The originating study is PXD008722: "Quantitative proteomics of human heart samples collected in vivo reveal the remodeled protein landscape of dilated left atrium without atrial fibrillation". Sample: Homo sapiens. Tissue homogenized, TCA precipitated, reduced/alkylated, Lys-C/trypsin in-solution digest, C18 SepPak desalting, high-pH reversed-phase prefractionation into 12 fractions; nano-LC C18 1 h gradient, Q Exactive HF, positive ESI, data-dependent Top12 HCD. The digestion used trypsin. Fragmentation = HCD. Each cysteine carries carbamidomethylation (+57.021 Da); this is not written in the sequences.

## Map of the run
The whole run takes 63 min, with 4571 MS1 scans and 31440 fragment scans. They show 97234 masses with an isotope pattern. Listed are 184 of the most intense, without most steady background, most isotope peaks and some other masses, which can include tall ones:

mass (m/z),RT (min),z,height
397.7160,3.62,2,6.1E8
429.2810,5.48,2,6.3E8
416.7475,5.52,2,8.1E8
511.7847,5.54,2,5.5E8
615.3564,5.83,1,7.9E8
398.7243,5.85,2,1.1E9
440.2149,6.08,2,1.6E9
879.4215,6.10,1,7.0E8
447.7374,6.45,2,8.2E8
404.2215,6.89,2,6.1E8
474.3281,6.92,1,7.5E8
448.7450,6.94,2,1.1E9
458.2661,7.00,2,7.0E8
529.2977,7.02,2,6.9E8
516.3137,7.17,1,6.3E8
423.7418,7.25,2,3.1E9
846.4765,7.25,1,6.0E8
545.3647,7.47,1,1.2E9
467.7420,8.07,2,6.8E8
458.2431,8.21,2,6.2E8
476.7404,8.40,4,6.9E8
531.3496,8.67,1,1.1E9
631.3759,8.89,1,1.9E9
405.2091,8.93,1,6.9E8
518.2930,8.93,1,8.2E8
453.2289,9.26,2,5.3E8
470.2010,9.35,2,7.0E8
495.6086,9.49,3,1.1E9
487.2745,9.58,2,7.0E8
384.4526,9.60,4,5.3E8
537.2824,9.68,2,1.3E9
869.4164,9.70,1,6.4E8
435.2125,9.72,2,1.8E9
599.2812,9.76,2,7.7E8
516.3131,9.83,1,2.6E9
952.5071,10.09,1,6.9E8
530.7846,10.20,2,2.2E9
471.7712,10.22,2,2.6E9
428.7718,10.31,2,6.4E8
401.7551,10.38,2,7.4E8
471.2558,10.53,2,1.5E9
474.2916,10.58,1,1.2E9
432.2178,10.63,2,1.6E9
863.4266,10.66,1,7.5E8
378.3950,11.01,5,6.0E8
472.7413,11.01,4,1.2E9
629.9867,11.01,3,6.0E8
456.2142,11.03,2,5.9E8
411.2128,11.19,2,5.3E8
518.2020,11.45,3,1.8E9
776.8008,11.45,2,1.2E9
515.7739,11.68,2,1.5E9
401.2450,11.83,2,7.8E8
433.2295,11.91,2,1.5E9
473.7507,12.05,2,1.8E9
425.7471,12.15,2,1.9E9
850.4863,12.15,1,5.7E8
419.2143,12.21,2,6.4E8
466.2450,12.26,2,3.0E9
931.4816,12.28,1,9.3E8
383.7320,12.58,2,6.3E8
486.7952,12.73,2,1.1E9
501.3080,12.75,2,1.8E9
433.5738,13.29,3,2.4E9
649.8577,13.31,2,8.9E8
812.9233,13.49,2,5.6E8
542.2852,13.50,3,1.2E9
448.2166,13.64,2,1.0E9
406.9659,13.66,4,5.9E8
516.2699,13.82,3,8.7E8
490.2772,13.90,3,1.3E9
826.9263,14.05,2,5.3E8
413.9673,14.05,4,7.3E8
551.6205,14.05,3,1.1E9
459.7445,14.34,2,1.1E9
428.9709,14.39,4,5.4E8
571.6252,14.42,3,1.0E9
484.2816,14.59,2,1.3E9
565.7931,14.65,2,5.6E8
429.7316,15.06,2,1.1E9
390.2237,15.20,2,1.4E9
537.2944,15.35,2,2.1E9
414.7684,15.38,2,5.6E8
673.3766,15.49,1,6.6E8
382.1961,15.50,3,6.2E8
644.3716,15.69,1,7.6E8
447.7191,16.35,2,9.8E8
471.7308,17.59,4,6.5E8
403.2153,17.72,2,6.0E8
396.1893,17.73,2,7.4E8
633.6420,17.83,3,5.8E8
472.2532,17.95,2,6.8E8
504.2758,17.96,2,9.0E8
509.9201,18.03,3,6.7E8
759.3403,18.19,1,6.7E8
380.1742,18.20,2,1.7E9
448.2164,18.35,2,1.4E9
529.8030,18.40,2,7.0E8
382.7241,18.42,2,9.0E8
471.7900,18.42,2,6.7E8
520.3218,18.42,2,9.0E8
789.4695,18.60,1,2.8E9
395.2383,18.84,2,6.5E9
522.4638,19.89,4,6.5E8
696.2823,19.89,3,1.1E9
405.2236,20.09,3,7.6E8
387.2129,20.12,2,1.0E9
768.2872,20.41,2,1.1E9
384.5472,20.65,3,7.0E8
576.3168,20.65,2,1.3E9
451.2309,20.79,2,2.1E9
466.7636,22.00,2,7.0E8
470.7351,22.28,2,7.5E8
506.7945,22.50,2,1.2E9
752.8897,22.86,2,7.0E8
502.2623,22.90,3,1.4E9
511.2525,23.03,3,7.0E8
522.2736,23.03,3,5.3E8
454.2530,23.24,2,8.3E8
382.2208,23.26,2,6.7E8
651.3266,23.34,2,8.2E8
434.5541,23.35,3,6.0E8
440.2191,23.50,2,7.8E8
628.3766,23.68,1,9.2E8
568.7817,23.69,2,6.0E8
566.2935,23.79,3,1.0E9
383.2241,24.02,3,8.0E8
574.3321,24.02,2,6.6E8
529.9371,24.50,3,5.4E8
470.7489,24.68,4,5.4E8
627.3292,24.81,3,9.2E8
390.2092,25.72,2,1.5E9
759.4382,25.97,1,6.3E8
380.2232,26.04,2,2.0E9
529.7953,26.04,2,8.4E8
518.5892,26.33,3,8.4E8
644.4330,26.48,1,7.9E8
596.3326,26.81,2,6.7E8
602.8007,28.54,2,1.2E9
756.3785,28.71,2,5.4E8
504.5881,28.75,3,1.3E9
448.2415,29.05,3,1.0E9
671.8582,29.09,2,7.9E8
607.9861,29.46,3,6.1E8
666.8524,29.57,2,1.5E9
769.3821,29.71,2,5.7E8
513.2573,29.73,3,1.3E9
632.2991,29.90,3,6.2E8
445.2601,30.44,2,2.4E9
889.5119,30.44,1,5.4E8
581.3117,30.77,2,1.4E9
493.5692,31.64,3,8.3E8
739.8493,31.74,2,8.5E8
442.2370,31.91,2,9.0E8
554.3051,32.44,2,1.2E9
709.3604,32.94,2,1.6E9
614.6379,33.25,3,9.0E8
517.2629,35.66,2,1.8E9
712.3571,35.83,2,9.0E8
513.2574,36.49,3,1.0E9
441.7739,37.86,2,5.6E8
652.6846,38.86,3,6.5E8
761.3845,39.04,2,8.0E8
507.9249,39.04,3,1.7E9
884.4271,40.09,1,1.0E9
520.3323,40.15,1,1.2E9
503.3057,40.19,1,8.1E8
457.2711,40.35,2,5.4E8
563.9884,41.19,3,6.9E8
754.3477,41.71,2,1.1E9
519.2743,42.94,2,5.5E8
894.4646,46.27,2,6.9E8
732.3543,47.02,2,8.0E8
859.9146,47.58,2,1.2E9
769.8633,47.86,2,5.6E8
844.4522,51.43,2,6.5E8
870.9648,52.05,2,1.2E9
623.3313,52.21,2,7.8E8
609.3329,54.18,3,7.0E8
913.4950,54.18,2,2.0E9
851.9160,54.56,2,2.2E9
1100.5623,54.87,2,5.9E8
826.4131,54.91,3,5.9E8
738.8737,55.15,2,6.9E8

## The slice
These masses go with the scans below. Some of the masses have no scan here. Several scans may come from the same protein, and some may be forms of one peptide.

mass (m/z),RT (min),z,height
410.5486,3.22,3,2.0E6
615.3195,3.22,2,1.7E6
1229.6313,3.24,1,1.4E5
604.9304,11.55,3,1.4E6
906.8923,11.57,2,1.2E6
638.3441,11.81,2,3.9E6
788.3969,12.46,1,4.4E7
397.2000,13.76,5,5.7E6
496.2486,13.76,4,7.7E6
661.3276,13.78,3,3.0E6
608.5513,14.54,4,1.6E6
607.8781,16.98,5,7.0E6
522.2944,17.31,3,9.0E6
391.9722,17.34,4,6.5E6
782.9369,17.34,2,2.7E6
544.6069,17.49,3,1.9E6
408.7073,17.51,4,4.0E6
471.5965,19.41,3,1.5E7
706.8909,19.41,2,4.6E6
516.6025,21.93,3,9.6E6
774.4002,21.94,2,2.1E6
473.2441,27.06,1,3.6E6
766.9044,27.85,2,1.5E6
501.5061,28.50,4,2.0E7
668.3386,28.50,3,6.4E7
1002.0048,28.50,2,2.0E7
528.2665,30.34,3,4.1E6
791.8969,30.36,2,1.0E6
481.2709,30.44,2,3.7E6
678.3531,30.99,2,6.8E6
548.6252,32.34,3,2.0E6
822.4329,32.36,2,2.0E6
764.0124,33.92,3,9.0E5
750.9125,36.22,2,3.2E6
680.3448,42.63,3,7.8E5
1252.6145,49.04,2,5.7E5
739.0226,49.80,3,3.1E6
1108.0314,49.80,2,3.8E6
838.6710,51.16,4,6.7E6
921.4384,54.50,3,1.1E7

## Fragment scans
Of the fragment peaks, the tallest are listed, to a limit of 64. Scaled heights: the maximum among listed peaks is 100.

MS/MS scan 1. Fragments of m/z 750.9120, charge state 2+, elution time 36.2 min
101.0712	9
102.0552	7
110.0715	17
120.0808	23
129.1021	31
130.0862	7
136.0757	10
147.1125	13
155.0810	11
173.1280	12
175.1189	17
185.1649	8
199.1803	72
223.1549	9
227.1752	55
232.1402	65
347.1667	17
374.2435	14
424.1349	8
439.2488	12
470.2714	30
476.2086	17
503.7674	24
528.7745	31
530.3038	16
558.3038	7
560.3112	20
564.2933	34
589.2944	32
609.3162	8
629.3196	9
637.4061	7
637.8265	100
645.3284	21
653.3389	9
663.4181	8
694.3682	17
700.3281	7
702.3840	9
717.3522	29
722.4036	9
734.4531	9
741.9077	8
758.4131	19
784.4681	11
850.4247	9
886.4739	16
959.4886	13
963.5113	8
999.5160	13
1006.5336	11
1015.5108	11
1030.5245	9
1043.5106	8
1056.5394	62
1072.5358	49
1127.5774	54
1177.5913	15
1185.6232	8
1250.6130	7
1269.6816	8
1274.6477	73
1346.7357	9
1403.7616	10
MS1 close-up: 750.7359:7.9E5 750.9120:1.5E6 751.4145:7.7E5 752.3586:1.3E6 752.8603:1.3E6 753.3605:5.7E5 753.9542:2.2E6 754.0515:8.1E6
Assignment: unknown

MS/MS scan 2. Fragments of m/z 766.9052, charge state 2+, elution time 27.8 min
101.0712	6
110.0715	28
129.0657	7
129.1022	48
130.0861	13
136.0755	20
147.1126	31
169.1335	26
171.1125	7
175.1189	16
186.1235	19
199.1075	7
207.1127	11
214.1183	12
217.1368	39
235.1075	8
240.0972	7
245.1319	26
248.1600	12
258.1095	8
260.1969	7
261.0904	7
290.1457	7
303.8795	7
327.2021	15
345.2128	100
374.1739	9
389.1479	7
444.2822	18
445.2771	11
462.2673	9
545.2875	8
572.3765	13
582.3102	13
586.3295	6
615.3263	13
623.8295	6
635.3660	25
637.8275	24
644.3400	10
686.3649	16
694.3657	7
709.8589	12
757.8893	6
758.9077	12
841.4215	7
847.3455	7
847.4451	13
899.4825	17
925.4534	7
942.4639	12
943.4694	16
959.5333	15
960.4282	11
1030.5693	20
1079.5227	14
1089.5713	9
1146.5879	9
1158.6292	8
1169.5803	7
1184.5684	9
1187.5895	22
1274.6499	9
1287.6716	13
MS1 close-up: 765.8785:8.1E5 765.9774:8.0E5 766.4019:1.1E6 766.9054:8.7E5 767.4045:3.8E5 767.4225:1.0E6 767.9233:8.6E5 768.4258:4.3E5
Assignment: LMEQACNIKVPTK selected as M+1
Assignment confidence: almost certain, 99%
Peak identities: 101.07: immonium Q, 129.10: y1-H2O, 130.09: y1-NH3, 147.11: y1, 171.11: int. PT-CO, 199.11: int. PT, 217.14: a2, 240.10: int. EQ-H2O, 245.13: b2, 248.16: y2, 258.11: int. EQ, 261.09: int. ME, 327.20: y3-H2O, 345.21: y3, 374.17: b3, 389.15: int. MEQ, 444.28: y4, 572.38: y5, 644.34: y11++, 709.86: y12++, 757.89: precursor-NH3++, 847.35: b7, 959.53: y8, 960.43: b8, 1030.57: y9, 1158.63: y10, 1169.58: b10-H2O, 1187.59: b10, 1287.67: y11

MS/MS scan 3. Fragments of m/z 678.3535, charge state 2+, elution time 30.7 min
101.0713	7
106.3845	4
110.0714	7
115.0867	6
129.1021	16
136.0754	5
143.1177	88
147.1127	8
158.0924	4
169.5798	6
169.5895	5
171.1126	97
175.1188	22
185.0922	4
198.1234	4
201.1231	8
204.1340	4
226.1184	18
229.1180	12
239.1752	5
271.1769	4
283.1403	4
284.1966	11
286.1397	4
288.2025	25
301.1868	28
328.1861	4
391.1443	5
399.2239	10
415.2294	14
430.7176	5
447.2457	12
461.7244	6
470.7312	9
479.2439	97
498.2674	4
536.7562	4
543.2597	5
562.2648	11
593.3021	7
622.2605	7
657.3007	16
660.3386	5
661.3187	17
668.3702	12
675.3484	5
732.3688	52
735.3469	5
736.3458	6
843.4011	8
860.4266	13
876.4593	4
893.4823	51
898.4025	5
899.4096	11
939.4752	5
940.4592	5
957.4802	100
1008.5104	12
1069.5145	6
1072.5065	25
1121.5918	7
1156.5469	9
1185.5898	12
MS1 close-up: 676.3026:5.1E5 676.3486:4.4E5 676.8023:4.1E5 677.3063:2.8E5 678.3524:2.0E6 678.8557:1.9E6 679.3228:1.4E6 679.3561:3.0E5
Assignment: AVLDPQGLM(ox)NPGK
Assignment confidence: almost certain, 99%
Peak identities: 101.07: immonium Q, 129.10: y1-H2O, 143.12: a2, 147.11: y1, 171.11: b2, 198.12: int. PQ-CO, 201.12: int. LD-CO, 204.13: y2, 226.12: int. PQ, 229.12: int. LD, 283.14: int. PQG, 284.20: b3, 301.19: y3, 328.19: int. VLD, 399.22: b4, 415.23: y4, 430.72: y8++, 447.25: y9-CH4SO++, 470.73: y9-NH3++, 479.24: y9++, 498.27: y5-CH4SO, 536.76: y10++, 543.26: int. PQGLM(ox), 562.26: y5, 593.30: y11++, 657.30: int. PQGLM(ox)N, 668.37: y7-CH4SO, 675.35: y6, 732.37: y7, 843.40: y8-NH3, 860.43: y8, 893.48: y9-CH4SO, 940.46: y9-NH3, 957.48: y9, 1008.51: y10-CH4SO, 1072.51: y10, 1121.59: y11-CH4SO, 1185.59: y11
Another precursor seems to contribute: TPSGLYLGTCER, 2+, precursor 677.33. Ions: 175.12: y1, 286.14: b3, 622.26: y5, 735.35: y6, 898.40: y7

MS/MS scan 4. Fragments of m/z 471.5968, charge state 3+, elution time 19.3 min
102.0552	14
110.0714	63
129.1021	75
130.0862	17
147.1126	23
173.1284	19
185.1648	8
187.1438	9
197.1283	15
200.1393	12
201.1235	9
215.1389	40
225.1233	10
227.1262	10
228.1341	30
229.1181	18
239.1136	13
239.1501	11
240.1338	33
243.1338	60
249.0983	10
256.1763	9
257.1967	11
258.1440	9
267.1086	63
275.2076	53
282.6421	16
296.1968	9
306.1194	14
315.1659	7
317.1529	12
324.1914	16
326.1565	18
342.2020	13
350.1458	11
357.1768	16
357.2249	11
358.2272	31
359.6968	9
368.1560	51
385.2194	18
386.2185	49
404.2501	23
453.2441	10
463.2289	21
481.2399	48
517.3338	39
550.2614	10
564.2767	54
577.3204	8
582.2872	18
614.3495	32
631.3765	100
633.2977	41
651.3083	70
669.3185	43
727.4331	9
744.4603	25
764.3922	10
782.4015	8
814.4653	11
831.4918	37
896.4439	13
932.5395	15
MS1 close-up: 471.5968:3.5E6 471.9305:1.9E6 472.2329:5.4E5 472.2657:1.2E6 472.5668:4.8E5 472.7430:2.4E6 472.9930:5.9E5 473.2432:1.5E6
Assignment: HETLTSLNLEKK
Assignment confidence: almost certain, 99%
Peak identities: 102.06: immonium E, 110.07: immonium H, 129.10: y1-H2O, 130.09: y1-NH3, 147.11: y1, 173.13: int. SL-CO, 187.14: int. TL-CO, 197.13: int. TL-H2O, 200.14: int. LN-CO, 201.12: int. SL, 215.14: int. TL, 225.12: int. LE-H2O, 228.13: int. LN, 239.11: a2, 240.13: int. EK-H2O, 243.13: int. LE, 249.10: b2-H2O, 257.20: y2-H2O, 258.14: int. EK, 267.11: b2, 275.21: y2, 282.64: b5-H2O++, 315.17: int. SLN, 326.16: b6-H2O++, 350.15: b3-H2O, 357.18: int. NLE, 368.16: b3, 404.25: y3, 453.24: a4, 463.23: b4-H2O, 481.24: b4, 517.33: y4, 564.28: b5-H2O, 582.29: b5, 614.35: y5-NH3, 631.38: y5, 651.31: b6-H2O, 669.32: b6, 727.43: y6-NH3, 744.46: y6, 764.39: b7-H2O, 782.40: b7, 814.47: y7-NH3, 831.49: y7, 896.44: b8, 932.54: y8

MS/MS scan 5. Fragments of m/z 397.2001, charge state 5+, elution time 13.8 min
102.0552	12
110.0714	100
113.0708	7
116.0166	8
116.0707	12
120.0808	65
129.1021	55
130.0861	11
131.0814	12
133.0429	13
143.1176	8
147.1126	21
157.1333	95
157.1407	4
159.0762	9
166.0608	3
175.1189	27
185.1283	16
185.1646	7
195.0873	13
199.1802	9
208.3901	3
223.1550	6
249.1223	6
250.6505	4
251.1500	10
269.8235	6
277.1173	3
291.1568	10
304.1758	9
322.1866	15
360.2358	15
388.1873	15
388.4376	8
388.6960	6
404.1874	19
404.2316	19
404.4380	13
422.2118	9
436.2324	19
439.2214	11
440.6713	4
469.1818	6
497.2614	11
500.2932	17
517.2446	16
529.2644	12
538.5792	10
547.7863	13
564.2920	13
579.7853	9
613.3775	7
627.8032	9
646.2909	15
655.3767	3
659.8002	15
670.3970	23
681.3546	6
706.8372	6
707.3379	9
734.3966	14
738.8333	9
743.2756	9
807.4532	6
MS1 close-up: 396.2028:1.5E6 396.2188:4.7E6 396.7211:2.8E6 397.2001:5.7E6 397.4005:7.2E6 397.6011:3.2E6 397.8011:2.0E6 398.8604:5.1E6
Assignment: ALALHGTCTGEHGIGM(ox)GKR
Assignment confidence: almost certain, 99%
Peak identities: 102.06: immonium E, 110.07: immonium H, 133.04: immonium C(cam), 157.13: a2, 175.12: y1, 185.13: b2, 291.16: y8+++, 322.19: int. ALH, 360.24: y3, 404.23: y8-CH4SO++, 436.23: y8++, 497.26: y10-CH4SO++, 500.29: y5-CH4SO, 529.26: y10++, 538.58: y15+++, 547.79: y11-CH4SO++, 564.29: y5, 579.79: y11++, 613.38: y6-CH4SO, 627.80: y12-CH4SO++, 659.80: y12++, 670.40: y7-CH4SO, 706.84: y14-CH4SO++, 707.34: y14-CH4SO++ M+1, 734.40: y7, 738.83: y14++, 807.45: y8-CH4SO

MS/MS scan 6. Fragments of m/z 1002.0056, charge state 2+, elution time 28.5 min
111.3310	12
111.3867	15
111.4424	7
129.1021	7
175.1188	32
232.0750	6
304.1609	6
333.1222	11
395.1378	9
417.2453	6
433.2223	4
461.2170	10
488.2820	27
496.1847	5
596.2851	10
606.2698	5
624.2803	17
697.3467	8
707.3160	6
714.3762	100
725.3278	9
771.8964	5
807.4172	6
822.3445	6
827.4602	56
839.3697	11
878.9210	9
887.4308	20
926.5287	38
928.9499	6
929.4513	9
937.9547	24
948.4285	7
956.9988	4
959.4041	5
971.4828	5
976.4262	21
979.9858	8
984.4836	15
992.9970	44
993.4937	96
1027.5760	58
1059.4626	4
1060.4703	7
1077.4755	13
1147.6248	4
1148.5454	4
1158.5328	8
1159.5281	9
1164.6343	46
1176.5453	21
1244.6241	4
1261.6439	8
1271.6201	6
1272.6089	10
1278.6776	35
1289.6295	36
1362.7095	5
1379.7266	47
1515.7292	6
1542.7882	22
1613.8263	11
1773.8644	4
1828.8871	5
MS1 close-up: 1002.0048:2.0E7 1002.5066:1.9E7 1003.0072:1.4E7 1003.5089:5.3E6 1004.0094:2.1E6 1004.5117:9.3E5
Assignment: KTCAYTNHTVLPEALER
Assignment confidence: almost certain, 99%
Peak identities: 175.12: y1, 232.08: int. CA, 304.16: y2, 333.12: int. TCA, 395.14: int. CAY, 417.25: y3, 433.22: a4, 461.22: b4, 488.28: y4, 496.18: int. TCAY, 596.29: a5, 606.27: b5-H2O, 624.28: b5, 697.35: y6-NH3, 707.32: b6-H2O, 714.38: y6, 725.33: b6, 771.90: y13++, 807.42: y14++, 822.34: b7-NH3, 827.46: y7, 839.37: b7, 878.92: y15-NH3++, 887.43: y15++, 926.53: y8, 928.95: y16-H2O++, 929.45: y16-H2O++ M+1, 937.95: y16++, 948.43: a8, 959.40: b8-NH3, 976.43: b8, 993.00: precursor-H2O++, 993.49: precursor-NH3++, 1027.58: y9, 1059.46: b9-H2O, 1077.48: b9, 1148.55: a10, 1158.53: b10-H2O, 1159.53: b10-NH3, 1164.63: y10, 1176.55: b10, 1261.64: y11-NH3, 1271.62: b11-H2O, 1272.61: b11-NH3, 1278.68: y11, 1289.63: b11, 1362.71: y12-NH3, 1379.73: y12, 1515.73: b13, 1542.79: y13, 1613.83: y14, 1773.86: y15, 1828.89: b16

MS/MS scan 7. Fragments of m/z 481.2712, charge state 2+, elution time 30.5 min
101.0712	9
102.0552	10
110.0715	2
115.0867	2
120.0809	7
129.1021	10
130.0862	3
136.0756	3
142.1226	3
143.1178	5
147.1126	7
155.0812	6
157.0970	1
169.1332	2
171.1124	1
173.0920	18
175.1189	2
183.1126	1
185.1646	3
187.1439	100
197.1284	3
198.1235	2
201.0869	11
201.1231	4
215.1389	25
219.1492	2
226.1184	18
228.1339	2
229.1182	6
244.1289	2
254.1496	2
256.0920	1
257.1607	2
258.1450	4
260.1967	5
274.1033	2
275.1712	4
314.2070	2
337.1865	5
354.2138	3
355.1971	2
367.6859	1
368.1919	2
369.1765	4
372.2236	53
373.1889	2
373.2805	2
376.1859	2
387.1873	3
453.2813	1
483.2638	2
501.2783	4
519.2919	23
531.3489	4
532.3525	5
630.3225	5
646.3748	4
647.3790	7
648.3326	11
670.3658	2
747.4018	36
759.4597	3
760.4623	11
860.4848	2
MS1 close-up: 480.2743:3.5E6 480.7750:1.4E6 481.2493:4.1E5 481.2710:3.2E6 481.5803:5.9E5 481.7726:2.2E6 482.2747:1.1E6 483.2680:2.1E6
Assignment: TLVEFPQK
Assignment confidence: almost certain, 99%
Peak identities: 101.07: immonium Q, 102.06: immonium E, 120.08: immonium F, 129.10: y1-H2O, 130.09: y1-NH3, 147.11: y1, 187.14: a2, 197.13: b2-H2O, 198.12: int. PQ-CO, 201.12: int. VE-CO, 215.14: b2, 226.12: int. PQ, 229.12: int. VE, 257.16: y2-H2O, 258.15: y2-NH3, 275.17: y2, 314.21: b3, 354.21: y3-H2O, 355.20: y3-NH3, 372.22: y3, 373.19: int. FPQ, 376.19: int. VEF, 501.28: y4-H2O, 519.29: y4, 630.32: y5-H2O, 648.33: y5, 747.40: y6, 860.48: y7

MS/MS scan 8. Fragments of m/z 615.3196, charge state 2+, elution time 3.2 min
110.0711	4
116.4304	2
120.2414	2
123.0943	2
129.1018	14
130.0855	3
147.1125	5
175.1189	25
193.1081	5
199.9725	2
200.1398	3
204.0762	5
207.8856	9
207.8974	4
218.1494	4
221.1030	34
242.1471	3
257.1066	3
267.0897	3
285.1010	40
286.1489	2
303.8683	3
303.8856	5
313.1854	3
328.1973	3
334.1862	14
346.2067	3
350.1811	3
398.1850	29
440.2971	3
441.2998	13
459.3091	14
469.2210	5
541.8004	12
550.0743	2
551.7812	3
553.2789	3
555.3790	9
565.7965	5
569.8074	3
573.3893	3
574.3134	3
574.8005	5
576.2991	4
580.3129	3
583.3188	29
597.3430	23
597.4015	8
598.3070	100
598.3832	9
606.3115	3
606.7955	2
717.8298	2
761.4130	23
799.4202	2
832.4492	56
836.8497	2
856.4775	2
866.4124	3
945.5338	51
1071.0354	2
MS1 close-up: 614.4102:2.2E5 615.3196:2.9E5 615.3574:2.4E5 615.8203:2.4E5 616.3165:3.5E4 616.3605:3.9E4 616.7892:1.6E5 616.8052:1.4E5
Assignment: M(ox)HLAGKTEQAK
Assignment confidence: almost certain, 99%
Peak identities: 110.07: immonium H, 129.10: y1-H2O, 130.09: y1-NH3, 147.11: y1, 200.14: y2-H2O, 218.15: y2, 221.10: b2-CH4SO, 242.15: int. LAG, 257.11: a2, 267.09: b2-H2O, 285.10: b2, 328.20: y3-H2O, 334.19: b3-CH4SO, 346.21: y3, 398.19: b3, 469.22: b4, 541.80: y10++, 576.30: y5, 583.32: precursor-CH4SO++, 606.31: precursor-H2O++, 761.41: y7, 832.45: y8, 866.41: b8-H2O, 945.53: y9

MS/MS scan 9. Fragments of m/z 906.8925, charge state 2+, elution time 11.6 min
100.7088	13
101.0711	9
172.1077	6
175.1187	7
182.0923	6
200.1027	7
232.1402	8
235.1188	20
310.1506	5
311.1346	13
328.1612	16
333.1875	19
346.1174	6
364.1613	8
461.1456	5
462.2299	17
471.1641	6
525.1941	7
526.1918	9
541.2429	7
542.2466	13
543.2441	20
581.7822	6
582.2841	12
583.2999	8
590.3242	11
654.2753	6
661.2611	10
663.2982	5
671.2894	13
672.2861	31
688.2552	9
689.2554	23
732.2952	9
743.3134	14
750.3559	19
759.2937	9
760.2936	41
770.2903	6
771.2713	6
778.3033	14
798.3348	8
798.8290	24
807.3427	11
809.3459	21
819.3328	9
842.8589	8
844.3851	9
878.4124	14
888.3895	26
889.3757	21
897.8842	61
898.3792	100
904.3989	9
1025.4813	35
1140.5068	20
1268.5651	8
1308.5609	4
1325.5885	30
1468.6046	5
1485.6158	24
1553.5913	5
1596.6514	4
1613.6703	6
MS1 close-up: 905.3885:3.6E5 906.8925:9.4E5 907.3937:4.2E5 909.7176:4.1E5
Assignment: QAQCGQDFQCKETGR
Assignment confidence: almost certain, 99%
Peak identities: 101.07: a1, 172.11: a2, 175.12: y1, 182.09: b2-H2O, 200.10: b2, 232.14: y2, 310.15: b3-H2O, 311.13: b3-NH3, 328.16: b3, 333.19: y3, 346.12: int. QCG, 461.15: int. CGQD, 462.23: y4, 471.16: b4-NH3, 590.32: y5, 663.30: y11++, 743.31: y12++, 750.36: y6, 770.29: b7-H2O, 771.27: b7-NH3, 798.33: y13-H2O++, 798.83: y13-NH3++, 807.34: y13++, 842.86: y14++, 878.41: y7, 897.88: precursor-H2O++, 898.38: precursor-NH3++, 1025.48: y8, 1140.51: y9, 1268.57: y10, 1308.56: y11-NH3, 1325.59: y11, 1468.60: y12-NH3, 1485.62: y12, 1596.65: y13-NH3, 1613.67: y13

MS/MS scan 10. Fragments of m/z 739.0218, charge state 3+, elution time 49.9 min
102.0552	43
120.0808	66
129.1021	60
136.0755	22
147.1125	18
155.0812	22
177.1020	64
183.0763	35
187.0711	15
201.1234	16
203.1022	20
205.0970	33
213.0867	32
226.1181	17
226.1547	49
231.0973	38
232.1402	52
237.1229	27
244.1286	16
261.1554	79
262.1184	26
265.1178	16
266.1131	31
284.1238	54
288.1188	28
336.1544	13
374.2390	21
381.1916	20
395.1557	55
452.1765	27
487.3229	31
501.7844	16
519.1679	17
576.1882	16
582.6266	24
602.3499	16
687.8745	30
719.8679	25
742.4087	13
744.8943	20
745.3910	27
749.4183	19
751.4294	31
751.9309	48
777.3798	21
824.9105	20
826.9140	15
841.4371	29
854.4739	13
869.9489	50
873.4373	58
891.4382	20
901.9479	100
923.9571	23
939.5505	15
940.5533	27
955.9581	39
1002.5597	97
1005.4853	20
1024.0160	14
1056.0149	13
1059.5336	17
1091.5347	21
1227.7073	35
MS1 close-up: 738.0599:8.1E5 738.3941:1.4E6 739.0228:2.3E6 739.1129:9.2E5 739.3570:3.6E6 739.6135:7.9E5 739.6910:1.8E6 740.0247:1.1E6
Assignment: (pyro)-QATEGPCNM(ox)PKPGVFDLINK
Assignment confidence: almost certain, 99%
Peak identities: 102.06: immonium E, 120.08: immonium F, 129.10: y1-H2O, 147.11: y1, 155.08: a2, 183.08: b2, 187.07: int. EG, 203.10: int. TE-CO, 213.09: int. TE-H2O, 226.15: int. PK, 231.10: int. TE, 244.13: y2-NH3, 261.16: y2, 266.11: b3-H2O, 284.12: b3, 288.12: int. TEG, 374.24: y3, 395.16: b4-H2O, 452.18: b5-H2O, 487.32: y4, 501.78: y9++, 519.17: int. PCNM(ox), 602.35: y5, 687.87: y12++, 744.89: y13++, 745.39: y13++ M+1, 749.42: y6, 824.91: y14++, 841.44: y15-CH4SO++, 869.95: y16-CH4SO++, 873.44: y15++, 901.95: y16++, 1002.56: y9, 1227.71: y11

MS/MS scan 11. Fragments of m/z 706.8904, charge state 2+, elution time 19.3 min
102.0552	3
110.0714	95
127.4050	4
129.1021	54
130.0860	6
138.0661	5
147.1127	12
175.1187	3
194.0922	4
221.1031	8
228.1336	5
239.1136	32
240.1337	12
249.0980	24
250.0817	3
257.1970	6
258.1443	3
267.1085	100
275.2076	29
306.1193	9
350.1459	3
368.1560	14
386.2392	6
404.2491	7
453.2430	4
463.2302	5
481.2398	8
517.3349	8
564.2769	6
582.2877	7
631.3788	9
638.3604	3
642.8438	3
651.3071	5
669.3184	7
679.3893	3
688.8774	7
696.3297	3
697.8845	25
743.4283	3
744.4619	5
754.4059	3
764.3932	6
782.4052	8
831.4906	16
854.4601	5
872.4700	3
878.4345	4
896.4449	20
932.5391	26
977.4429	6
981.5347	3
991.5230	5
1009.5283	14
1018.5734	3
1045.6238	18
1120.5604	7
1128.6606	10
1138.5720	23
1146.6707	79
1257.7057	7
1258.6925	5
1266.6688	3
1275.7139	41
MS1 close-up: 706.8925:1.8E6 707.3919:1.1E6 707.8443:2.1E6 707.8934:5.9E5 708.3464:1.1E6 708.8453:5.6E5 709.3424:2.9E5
Same neutral mass as scan 4, in a different charge state and at about the same time. The peaks in common include that scan's y1, y2, y3, y4, y5, y6, y7 and y8.
Assignment: HETLTSLNLEKK
Assignment confidence: almost certain, 99%
Peak identities: 102.06: immonium E, 110.07: immonium H, 129.10: y1-H2O, 130.09: y1-NH3, 147.11: y1, 228.13: int. LN, 239.11: a2, 240.13: int. EK-H2O, 249.10: b2-H2O, 257.20: y2-H2O, 258.14: int. EK, 267.11: b2, 275.21: y2, 350.15: b3-H2O, 368.16: b3, 386.24: y3-H2O, 404.25: y3, 453.24: a4, 463.23: b4-H2O, 481.24: b4, 517.33: y4, 564.28: b5-H2O, 582.29: b5, 631.38: y5, 638.36: y11++, 651.31: b6-H2O, 669.32: b6, 697.88: precursor-H2O++, 744.46: y6, 754.41: a7, 764.39: b7-H2O, 782.41: b7, 831.49: y7, 878.43: b8-H2O, 896.44: b8, 932.54: y8, 981.53: a9, 991.52: b9-H2O, 1009.53: b9, 1045.62: y9, 1120.56: b10-H2O, 1128.66: y10-H2O, 1138.57: b10, 1146.67: y10, 1257.71: y11-H2O, 1258.69: y11-NH3, 1266.67: b11, 1275.71: y11

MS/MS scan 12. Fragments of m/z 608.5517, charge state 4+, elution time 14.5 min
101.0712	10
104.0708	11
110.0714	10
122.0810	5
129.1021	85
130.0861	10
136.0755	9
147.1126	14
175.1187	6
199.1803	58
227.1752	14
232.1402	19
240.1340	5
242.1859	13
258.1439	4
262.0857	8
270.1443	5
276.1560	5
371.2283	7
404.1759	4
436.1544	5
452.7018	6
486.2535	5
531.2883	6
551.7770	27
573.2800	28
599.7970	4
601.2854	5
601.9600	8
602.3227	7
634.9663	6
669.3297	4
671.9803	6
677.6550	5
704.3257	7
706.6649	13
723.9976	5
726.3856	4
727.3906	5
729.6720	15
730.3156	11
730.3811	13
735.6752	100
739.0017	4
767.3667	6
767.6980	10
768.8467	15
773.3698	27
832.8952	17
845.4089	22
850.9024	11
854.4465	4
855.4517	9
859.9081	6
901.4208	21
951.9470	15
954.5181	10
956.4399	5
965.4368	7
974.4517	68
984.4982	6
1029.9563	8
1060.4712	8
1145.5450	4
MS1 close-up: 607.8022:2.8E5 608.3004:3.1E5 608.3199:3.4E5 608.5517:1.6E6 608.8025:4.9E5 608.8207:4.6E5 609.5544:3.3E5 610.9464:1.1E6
Assignment: LLSSQTHKEFDAQEREQQEK
Assignment confidence: almost certain, 99%
Peak identities: 101.07: immonium Q, 110.07: immonium H, 129.10: y1-H2O, 130.09: y1-NH3, 147.11: y1, 199.18: a2, 227.18: b2, 258.14: y2-H2O, 276.16: y2, 404.18: int. SSQT, 573.28: y9++, 601.29: y14+++, 634.97: y15+++, 677.66: y16+++, 704.33: y11++, 706.66: y17+++, 735.68: y18+++, 768.85: y12++, 773.37: y19+++, 832.90: y13++, 901.42: y14++, 951.95: y15++, 1145.55: y9

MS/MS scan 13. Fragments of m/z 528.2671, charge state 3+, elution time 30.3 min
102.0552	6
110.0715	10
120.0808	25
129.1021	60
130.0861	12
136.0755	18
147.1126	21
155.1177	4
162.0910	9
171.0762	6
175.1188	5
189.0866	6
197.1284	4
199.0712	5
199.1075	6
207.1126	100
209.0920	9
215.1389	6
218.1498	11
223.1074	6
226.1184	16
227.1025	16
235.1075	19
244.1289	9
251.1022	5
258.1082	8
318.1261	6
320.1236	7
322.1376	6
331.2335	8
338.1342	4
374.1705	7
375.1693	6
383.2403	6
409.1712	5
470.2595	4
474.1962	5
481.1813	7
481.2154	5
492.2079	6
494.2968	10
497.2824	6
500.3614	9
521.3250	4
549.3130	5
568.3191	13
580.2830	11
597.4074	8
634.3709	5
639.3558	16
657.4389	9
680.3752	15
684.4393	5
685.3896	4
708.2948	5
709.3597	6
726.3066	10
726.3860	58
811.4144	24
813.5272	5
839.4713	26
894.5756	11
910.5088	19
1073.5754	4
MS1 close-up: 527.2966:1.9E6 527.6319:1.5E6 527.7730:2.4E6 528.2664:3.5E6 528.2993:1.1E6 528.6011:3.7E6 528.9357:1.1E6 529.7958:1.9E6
Assignment: SFTSSYAISAANHVK
Assignment confidence: almost certain, 99%
Peak identities: 110.07: immonium H, 120.08: immonium F, 129.10: y1-H2O, 130.09: y1-NH3, 136.08: immonium Y, 147.11: y1, 171.08: int. TS-H2O, 189.09: int. TS, 207.11: a2, 223.11: int. SY-CO, 235.11: b2, 251.10: int. SY, 320.12: int. SSY-H2O, 322.14: int. SYA, 338.13: int. SSY, 383.24: y3, 409.17: int. SSYA, 492.21: b5-H2O, 497.28: y4, 568.32: y5, 639.36: y6, 709.36: y7-NH3, 726.31: b7-H2O, 726.39: y7, 839.47: y8, 910.51: y9, 1073.58: y10

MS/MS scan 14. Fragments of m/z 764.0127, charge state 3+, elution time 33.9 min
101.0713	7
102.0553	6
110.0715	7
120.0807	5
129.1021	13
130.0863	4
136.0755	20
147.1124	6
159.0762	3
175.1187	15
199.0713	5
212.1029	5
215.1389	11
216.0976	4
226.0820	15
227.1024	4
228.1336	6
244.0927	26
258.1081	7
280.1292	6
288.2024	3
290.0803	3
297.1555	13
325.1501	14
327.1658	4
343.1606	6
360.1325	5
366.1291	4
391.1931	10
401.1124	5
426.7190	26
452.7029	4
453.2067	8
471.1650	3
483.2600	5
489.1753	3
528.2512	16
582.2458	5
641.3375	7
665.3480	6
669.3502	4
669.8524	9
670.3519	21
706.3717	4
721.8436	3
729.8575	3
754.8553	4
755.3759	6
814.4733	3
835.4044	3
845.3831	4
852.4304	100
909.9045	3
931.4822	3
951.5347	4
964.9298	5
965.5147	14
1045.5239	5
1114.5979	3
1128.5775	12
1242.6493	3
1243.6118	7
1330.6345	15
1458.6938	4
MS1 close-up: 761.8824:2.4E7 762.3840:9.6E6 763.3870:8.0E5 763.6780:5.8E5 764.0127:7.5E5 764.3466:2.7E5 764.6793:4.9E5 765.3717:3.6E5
Assignment: ENVQECAQSDYLPNIHSER selected as M+1
Assignment confidence: almost certain, 99%
Peak identities: 101.07: immonium Q, 102.06: a1, 110.07: immonium H, 136.08: immonium Y, 175.12: y1, 212.10: int. PN, 216.10: a2, 226.08: b2-H2O, 228.13: int. VQ, 244.09: b2, 258.11: int. QE, 290.08: int. EC, 325.15: b3-H2O, 343.16: b3, 360.13: int. CAQ, 366.13: int. SDY, 391.19: y3, 426.72: y7++, 453.21: b4-H2O, 483.26: y8++, 489.18: int. QECA, 528.25: y4, 582.25: b5-H2O, 641.34: y5, 729.86: y12++, 755.38: y6, 835.40: y7-NH3, 845.38: y14++, 852.43: y7, 909.90: y15++, 964.93: y16-H2O++, 965.51: y8, 1128.58: y9, 1243.61: y10, 1330.63: y11, 1458.69: y12

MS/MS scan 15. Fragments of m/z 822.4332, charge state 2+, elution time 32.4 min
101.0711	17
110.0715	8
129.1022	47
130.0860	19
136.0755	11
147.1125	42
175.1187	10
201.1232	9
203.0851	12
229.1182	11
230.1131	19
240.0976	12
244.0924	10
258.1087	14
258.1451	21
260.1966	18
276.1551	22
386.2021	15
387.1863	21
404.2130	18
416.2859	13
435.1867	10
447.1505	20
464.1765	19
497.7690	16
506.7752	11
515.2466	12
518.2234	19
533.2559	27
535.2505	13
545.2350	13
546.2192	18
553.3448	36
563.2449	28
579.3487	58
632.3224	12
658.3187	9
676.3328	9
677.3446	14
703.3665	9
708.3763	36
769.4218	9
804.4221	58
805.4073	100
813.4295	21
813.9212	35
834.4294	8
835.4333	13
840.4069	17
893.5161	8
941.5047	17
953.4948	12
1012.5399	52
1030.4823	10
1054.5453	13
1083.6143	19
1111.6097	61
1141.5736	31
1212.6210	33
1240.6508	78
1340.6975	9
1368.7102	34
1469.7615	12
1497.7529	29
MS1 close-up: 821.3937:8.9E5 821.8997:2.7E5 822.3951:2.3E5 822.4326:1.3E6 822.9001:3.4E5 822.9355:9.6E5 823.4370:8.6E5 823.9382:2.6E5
Assignment: VEALREAATAVEQEK
Assignment confidence: almost certain, 99%
Peak identities: 101.07: immonium Q, 129.10: y1-H2O, 130.09: y1-NH3, 147.11: y1, 201.12: a2, 229.12: b2, 230.11: int. EQ-CO, 240.10: int. EQ-H2O, 258.11: int. EQ, 258.15: y2-H2O, 276.16: y2, 386.20: y3-H2O, 387.19: y3-NH3, 404.21: y3, 497.77: b10-H2O++, 506.78: b10++, 515.25: y4-H2O, 533.26: y4, 632.32: y5, 703.37: y6, 708.38: y13++, 769.42: b7, 813.43: precursor-H2O++, 813.92: precursor-NH3++, 941.50: b9, 1012.54: b10, 1083.61: a11, 1111.61: b11, 1240.65: b12, 1368.71: b13, 1469.76: a14, 1497.75: b14

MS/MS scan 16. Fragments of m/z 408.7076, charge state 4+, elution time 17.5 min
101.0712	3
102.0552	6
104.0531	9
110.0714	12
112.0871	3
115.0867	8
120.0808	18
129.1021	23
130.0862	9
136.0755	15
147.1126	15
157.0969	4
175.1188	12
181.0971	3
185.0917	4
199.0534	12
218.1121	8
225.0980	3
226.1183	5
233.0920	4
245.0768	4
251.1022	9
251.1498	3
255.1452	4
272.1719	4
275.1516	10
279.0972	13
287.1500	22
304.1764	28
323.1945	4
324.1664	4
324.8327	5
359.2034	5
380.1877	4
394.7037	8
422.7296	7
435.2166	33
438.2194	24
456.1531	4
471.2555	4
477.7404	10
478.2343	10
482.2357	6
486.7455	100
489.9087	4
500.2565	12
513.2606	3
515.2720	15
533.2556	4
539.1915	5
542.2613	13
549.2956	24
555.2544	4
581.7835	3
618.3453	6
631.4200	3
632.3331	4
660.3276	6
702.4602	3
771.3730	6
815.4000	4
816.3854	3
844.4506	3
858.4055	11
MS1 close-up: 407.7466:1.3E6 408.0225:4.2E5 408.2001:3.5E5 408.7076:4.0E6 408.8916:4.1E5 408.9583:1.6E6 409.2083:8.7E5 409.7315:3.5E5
Assignment: FRMPQPSSGRESPR
Assignment confidence: almost certain, 99%
Peak identities: 101.07: immonium Q, 102.06: immonium E, 104.05: immonium M, 112.09: immonium R-NH3, 120.08: immonium F, 157.10: int. PS-CO, 175.12: y1, 185.09: int. PS, 218.11: b3++, 226.12: int. PQ, 255.15: y2-NH3, 272.17: y2, 287.15: b2-NH3, 304.18: b2, 324.83: y9+++, 359.20: y3, 394.70: y7++, 435.22: b3, 438.22: y8++, 477.74: y9-H2O++, 478.23: y9-NH3++, 486.75: y9++, 513.26: int. RMPQ, 542.26: y10-NH3++, 632.33: a5, 660.33: b5, 771.37: y7-NH3, 858.41: y8-NH3

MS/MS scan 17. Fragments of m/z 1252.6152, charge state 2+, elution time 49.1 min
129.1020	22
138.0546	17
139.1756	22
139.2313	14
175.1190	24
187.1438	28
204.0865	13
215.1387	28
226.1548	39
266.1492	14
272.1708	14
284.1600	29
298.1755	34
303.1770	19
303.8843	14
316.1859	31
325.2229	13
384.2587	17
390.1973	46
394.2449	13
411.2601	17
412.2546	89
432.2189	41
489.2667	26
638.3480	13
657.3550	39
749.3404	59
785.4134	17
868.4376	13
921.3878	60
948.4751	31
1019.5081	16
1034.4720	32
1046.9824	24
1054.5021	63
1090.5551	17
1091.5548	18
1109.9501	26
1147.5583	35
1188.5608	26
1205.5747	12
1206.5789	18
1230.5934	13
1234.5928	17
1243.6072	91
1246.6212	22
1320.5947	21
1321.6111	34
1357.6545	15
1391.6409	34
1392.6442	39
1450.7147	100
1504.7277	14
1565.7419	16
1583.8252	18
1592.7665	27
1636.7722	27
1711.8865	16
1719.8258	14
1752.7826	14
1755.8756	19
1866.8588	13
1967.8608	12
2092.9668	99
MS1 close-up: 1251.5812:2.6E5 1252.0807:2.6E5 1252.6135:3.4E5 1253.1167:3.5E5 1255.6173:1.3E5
Assignment: KPSVPETEADGFVLLGDTTDEQR
Assignment confidence: almost certain, 99%
Peak identities: 175.12: y1, 226.15: b2, 266.15: int. PSV-H2O, 284.16: int. PSV, 303.18: y2, 384.26: a4, 394.24: b4-H2O, 412.25: b4, 432.22: y3, 638.35: b6, 749.34: y6, 868.44: b8, 921.39: y8, 1034.47: y9, 1046.98: y19++, 1054.50: b10, 1147.56: y10, 1188.56: y22++, 1243.61: precursor-H2O++, 1246.62: y11, 1357.65: b13, 1450.71: y13, 1565.74: y14, 1583.83: b15, 1636.77: y15, 1755.88: b17, 1866.86: y17, 2092.97: y19

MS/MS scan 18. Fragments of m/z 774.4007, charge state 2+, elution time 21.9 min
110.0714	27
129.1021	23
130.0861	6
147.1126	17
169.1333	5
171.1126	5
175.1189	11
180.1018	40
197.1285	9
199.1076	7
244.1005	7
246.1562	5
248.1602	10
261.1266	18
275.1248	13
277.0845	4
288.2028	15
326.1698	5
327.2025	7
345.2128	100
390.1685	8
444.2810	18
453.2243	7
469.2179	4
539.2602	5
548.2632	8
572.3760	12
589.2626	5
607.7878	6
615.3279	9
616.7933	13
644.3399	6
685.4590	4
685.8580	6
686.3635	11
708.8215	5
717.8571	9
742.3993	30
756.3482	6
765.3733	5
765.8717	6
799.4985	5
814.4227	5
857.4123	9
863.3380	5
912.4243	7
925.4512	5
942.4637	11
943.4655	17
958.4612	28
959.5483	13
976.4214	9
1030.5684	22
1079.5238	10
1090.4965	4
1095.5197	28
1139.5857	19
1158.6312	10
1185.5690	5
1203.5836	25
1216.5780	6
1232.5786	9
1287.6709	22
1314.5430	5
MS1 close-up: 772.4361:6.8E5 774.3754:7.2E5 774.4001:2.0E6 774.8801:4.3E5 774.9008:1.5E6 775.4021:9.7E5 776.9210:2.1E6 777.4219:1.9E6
Assignment: LM(ox)EQACNIKVPTK
Assignment confidence: almost certain, 99%
Peak identities: 129.10: y1-H2O, 130.09: y1-NH3, 147.11: y1, 171.11: int. PT-CO, 197.13: b2-CH4SO, 199.11: int. PT, 248.16: y2, 261.13: b2, 277.08: int. M(ox)E, 326.17: b3-CH4SO, 327.20: y3-H2O, 345.21: y3, 390.17: b3, 444.28: y4, 572.38: y5, 589.26: b5, 644.34: y11++, 685.46: y6, 685.86: y12-CH4SO++, 717.86: y12++, 742.40: precursor-CH4SO++, 799.50: y7, 863.34: b7, 912.42: b8-CH4SO, 976.42: b8, 1030.57: y9, 1139.59: b10-CH4SO, 1158.63: y10, 1185.57: b10-H2O, 1203.58: b10, 1287.67: y11

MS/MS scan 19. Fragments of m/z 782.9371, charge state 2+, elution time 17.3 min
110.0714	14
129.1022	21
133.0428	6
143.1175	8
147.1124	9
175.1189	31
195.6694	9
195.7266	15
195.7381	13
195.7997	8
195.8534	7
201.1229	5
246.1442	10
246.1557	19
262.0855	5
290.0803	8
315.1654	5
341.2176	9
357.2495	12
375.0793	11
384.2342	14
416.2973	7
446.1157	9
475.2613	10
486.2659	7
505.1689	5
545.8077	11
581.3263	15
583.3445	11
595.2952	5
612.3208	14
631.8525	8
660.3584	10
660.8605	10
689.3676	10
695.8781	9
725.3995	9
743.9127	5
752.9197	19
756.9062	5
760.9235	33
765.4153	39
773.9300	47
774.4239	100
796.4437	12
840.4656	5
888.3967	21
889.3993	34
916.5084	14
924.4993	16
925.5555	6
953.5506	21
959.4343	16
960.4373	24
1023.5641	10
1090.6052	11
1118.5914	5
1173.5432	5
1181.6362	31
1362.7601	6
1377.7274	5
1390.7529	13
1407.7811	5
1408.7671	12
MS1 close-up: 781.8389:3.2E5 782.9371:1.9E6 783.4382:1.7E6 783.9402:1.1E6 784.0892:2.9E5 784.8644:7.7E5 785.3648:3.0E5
Assignment: GIGRGTVQALHATGAR
Assignment confidence: almost certain, 99%
Peak identities: 110.07: immonium H, 143.12: a2, 175.12: y1, 201.12: int. TV, 246.16: y2, 384.23: b4, 475.26: y5, 545.81: b11++, 581.33: b12++, 595.30: y6-NH3, 612.32: y6, 631.85: b13++, 660.36: b14++, 660.86: y13-NH3++, 689.37: y14-NH3++, 695.88: b15++, 725.40: y7, 773.93: precursor-H2O++, 774.42: precursor-NH3++, 796.44: y8, 840.47: b9, 924.50: y9, 925.56: a10, 953.55: b10, 1023.56: y10, 1090.61: b11, 1181.64: y12, 1362.76: a15, 1377.73: y14-NH3, 1390.75: b15

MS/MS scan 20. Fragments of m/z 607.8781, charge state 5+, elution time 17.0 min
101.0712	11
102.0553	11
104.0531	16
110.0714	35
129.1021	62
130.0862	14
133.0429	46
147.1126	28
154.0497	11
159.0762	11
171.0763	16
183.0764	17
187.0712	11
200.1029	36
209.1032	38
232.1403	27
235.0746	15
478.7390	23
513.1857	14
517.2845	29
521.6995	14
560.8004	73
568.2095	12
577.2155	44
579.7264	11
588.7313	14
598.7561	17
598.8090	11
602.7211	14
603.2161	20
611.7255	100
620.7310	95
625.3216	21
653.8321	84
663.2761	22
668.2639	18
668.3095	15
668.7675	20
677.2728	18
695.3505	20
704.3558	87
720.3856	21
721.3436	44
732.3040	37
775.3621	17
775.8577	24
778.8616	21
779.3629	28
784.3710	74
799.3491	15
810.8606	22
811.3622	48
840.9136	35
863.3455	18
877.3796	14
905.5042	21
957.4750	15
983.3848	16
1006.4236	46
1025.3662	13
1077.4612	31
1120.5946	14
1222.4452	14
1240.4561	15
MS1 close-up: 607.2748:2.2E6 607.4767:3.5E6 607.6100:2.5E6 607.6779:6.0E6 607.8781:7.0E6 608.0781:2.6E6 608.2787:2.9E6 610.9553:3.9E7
Assignment: no peptide assigned

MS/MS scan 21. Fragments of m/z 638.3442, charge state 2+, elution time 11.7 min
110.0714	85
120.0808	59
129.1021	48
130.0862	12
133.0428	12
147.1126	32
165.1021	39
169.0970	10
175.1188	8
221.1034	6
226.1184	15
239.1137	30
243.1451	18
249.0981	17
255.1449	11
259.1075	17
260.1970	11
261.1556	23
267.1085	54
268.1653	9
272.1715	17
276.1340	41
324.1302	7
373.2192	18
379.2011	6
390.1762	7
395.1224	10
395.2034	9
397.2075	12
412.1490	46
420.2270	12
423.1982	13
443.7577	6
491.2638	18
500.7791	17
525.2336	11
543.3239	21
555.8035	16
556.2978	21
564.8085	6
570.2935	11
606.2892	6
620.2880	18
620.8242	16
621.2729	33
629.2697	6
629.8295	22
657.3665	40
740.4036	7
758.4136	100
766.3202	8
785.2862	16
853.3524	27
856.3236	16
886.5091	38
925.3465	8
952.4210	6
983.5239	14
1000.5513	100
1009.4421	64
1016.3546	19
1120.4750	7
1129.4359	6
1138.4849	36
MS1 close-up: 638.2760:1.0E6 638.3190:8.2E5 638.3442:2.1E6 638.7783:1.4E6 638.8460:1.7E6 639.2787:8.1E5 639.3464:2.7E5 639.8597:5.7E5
Assignment: FQNKTNGITPR
Assignment confidence: almost certain, 99%
Peak identities: 120.08: immonium F, 175.12: y1, 243.15: int. NK, 255.14: y2-NH3, 259.11: b2-NH3, 272.17: y2, 276.13: b2, 373.22: y3, 390.18: b3, 443.76: y8++, 500.78: y9++, 543.32: y5, 555.80: y10-H2O++, 556.30: y10-NH3++, 564.81: y10++, 629.83: precursor-NH3++, 657.37: y6, 740.40: y7-H2O, 758.41: y7, 886.51: y8, 983.52: y9-NH3, 1000.55: y9
Another precursor seems to contribute: HEGVSCDACLK, 2+, precursor 638.28. Ions: 147.11: y1, 260.20: y2, 267.11: b2, 324.13: b3, 420.23: y3, 423.20: b4, 491.26: y4, 606.29: y5, 766.32: y6, 785.29: b7, 853.35: y7, 856.32: b8, 952.42: y8, 1009.44: y9, 1016.35: b9, 1129.44: b10, 1138.48: y10

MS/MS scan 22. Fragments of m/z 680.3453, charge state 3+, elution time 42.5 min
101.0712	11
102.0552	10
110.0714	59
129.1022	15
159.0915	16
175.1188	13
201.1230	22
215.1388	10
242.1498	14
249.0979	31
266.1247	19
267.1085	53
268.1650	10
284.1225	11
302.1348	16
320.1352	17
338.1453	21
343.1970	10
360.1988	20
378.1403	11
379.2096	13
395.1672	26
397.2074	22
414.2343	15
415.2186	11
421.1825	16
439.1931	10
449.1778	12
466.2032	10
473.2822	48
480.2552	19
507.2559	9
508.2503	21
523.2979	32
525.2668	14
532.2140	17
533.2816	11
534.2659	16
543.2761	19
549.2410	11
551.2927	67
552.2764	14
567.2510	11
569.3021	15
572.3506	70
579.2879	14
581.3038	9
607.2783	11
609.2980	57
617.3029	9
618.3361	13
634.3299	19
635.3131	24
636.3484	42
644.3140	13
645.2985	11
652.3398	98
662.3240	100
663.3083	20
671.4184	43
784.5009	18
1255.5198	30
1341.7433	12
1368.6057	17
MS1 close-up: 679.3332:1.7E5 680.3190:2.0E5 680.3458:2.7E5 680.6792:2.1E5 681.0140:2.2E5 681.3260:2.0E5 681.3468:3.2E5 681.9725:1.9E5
Assignment: GTWESHPETTELVVLQGR
Assignment confidence: highly likely, 90%
Peak identities: 101.07: immonium Q, 102.06: immonium E, 110.07: immonium H, 159.09: immonium W, 175.12: y1, 360.20: y3, 473.28: y4, 572.35: y5, 671.42: y6, 784.50: y7, 1255.52: b11, 1341.74: y12, 1368.61: b12

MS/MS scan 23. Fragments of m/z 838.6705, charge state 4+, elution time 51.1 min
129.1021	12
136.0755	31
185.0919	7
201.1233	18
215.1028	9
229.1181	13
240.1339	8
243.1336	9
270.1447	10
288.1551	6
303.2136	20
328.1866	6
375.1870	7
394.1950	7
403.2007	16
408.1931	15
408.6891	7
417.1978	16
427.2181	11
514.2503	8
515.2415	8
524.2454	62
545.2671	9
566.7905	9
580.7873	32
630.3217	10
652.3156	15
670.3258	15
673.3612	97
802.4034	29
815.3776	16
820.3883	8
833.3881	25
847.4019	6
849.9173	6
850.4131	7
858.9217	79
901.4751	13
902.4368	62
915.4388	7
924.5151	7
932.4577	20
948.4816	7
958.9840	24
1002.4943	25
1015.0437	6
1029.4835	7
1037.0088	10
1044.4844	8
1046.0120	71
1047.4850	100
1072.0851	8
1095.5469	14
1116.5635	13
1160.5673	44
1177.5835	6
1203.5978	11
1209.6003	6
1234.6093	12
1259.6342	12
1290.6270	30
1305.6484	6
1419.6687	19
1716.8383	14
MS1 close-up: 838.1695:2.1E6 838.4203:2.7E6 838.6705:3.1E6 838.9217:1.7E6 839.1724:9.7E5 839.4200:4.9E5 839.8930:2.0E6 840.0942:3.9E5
Assignment: EAARQNYVDLVSSLSPSLESSSQVEPGTDRK selected as M+2
Assignment confidence: almost certain, 99%
Peak identities: 129.10: y1-H2O, 136.08: immonium Y, 185.09: int. SP, 201.12: int. SL, 215.10: int. VD, 229.12: int. DL, 243.13: int. LE, 270.14: int. SSL-H2O, 288.16: int. SSL, 303.21: y2, 328.19: int. VDL, 375.19: int. SSLS, 408.19: b7-H2O++, 408.69: b7-NH3++, 417.20: b7++, 427.22: int. PSLE, 514.25: int. PSLES, 515.24: b9-H2O++, 524.25: b9++, 580.79: b10++, 630.32: b11++, 652.32: b6-H2O, 670.33: b6, 673.36: y6, 802.40: y7, 815.38: b7-H2O, 833.39: b7, 849.92: y16-H2O++, 850.41: y16-NH3++, 858.92: y16++, 901.48: y8, 902.44: y17++, 915.44: b8-NH3, 932.46: b8, 958.98: y18++, 1002.49: y19++, 1037.01: y20-H2O++, 1046.01: y20++, 1047.49: b9, 1095.55: y21++, 1116.56: y10, 1160.57: b10, 1203.60: y11, 1209.60: y23++, 1259.63: b11, 1290.63: y12, 1419.67: y13, 1716.84: y16

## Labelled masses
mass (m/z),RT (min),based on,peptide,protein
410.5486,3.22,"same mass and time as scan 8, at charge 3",M(ox)HLAGKTEQAK,PDAP1
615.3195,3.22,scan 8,M(ox)HLAGKTEQAK,PDAP1
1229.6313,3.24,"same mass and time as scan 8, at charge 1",M(ox)HLAGKTEQAK,PDAP1
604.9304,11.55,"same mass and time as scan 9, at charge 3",QAQCGQDFQCKETGR,C8A
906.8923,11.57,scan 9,QAQCGQDFQCKETGR,C8A
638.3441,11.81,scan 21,FQNKTNGITPR,PYGB (or a close relative)
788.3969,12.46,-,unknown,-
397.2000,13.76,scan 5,ALALHGTCTGEHGIGM(ox)GKR,LDHD
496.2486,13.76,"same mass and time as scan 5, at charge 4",ALALHGTCTGEHGIGM(ox)GKR,LDHD
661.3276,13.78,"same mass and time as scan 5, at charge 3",ALALHGTCTGEHGIGM(ox)GKR,LDHD
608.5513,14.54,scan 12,LLSSQTHKEFDAQEREQQEK,TTN
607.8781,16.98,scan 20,unknown,-
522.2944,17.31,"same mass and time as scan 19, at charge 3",GIGRGTVQALHATGAR,DCXR
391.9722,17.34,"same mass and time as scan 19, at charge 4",GIGRGTVQALHATGAR,DCXR
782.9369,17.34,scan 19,GIGRGTVQALHATGAR,DCXR
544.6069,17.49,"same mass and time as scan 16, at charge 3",FRMPQPSSGRESPR,NDUFV3 (or a close relative)
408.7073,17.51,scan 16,FRMPQPSSGRESPR,NDUFV3 (or a close relative)
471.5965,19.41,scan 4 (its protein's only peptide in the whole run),HETLTSLNLEKK,FAM162A (rests on one peptide)
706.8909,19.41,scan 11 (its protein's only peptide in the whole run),HETLTSLNLEKK,FAM162A (rests on one peptide)
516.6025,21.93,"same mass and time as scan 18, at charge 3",LM(ox)EQACNIKVPTK,RABGAP1L
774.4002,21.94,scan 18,LM(ox)EQACNIKVPTK,RABGAP1L
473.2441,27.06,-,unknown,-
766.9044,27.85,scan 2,LMEQACNIKVPTK selected as M+1,RABGAP1L
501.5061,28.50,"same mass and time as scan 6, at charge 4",KTCAYTNHTVLPEALER,PYGB
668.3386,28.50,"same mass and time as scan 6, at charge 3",KTCAYTNHTVLPEALER,PYGB
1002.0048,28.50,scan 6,KTCAYTNHTVLPEALER,PYGB
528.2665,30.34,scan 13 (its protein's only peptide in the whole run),SFTSSYAISAANHVK,PDE3A (rests on one peptide)
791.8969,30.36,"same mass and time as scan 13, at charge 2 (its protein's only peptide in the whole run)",SFTSSYAISAANHVK,PDE3A (rests on one peptide)
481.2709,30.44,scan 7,TLVEFPQK,NDUFV3
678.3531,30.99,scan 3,AVLDPQGLM(ox)NPGK,LDHD
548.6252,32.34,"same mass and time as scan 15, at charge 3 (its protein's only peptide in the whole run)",VEALREAATAVEQEK,BAG2 (rests on one peptide)
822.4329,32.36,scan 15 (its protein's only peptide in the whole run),VEALREAATAVEQEK,BAG2 (rests on one peptide)
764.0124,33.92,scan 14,ENVQECAQSDYLPNIHSER selected as M+1,TTN
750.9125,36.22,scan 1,unknown,-
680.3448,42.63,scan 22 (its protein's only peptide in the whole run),GTWESHPETTELVVLQGR,GNL1 (rests on one peptide)
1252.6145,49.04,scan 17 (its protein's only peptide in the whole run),KPSVPETEADGFVLLGDTTDEQR,UMAD1 (rests on one peptide)
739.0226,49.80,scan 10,(pyro)-QATEGPCNM(ox)PKPGVFDLINK,ECI2
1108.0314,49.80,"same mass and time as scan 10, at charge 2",(pyro)-QATEGPCNM(ox)PKPGVFDLINK,ECI2
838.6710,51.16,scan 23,EAARQNYVDLVSSLSPSLESSSQVEPGTDRK selected as M+2,ECI2
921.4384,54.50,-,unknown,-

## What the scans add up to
- Scans 3 and 5: 2 peptides of Probable D-lactate dehydrogenase, mitochondrial (LDHD, Q86WU2). These scans cover residues 455-473 and 493-505 of its 507 residues.
- Scans 6 and 21: 2 peptides of Glycogen phosphorylase, brain form (PYGB, P11216). These scans cover residues 371-387 and 480-490 of its 843 residues. 1 of the peptides could also come from a close relative.
- Scans 7 and 16: 2 peptides of Isoform 2 of NADH dehydrogenase [ubiquinone] flavoprotein 3, mitochondrial (NDUFV3, P56181-2). These scans cover residues 120-127 and 459-472 of its 473 residues. 1 of the peptides could also come from a close relative.
- Scans 10 and 23: 2 peptides of Enoyl-CoA delta isomerase 2 (ECI2, O75521). These scans cover residues 71-90 and 105-135 of its 394 residues.
- Scans 12 and 14: 2 peptides of Isoform 6 of Titin (TTN, Q8WZ42-6). These scans cover residues 4408-4426 and 4534-4553 of its 5604 residues.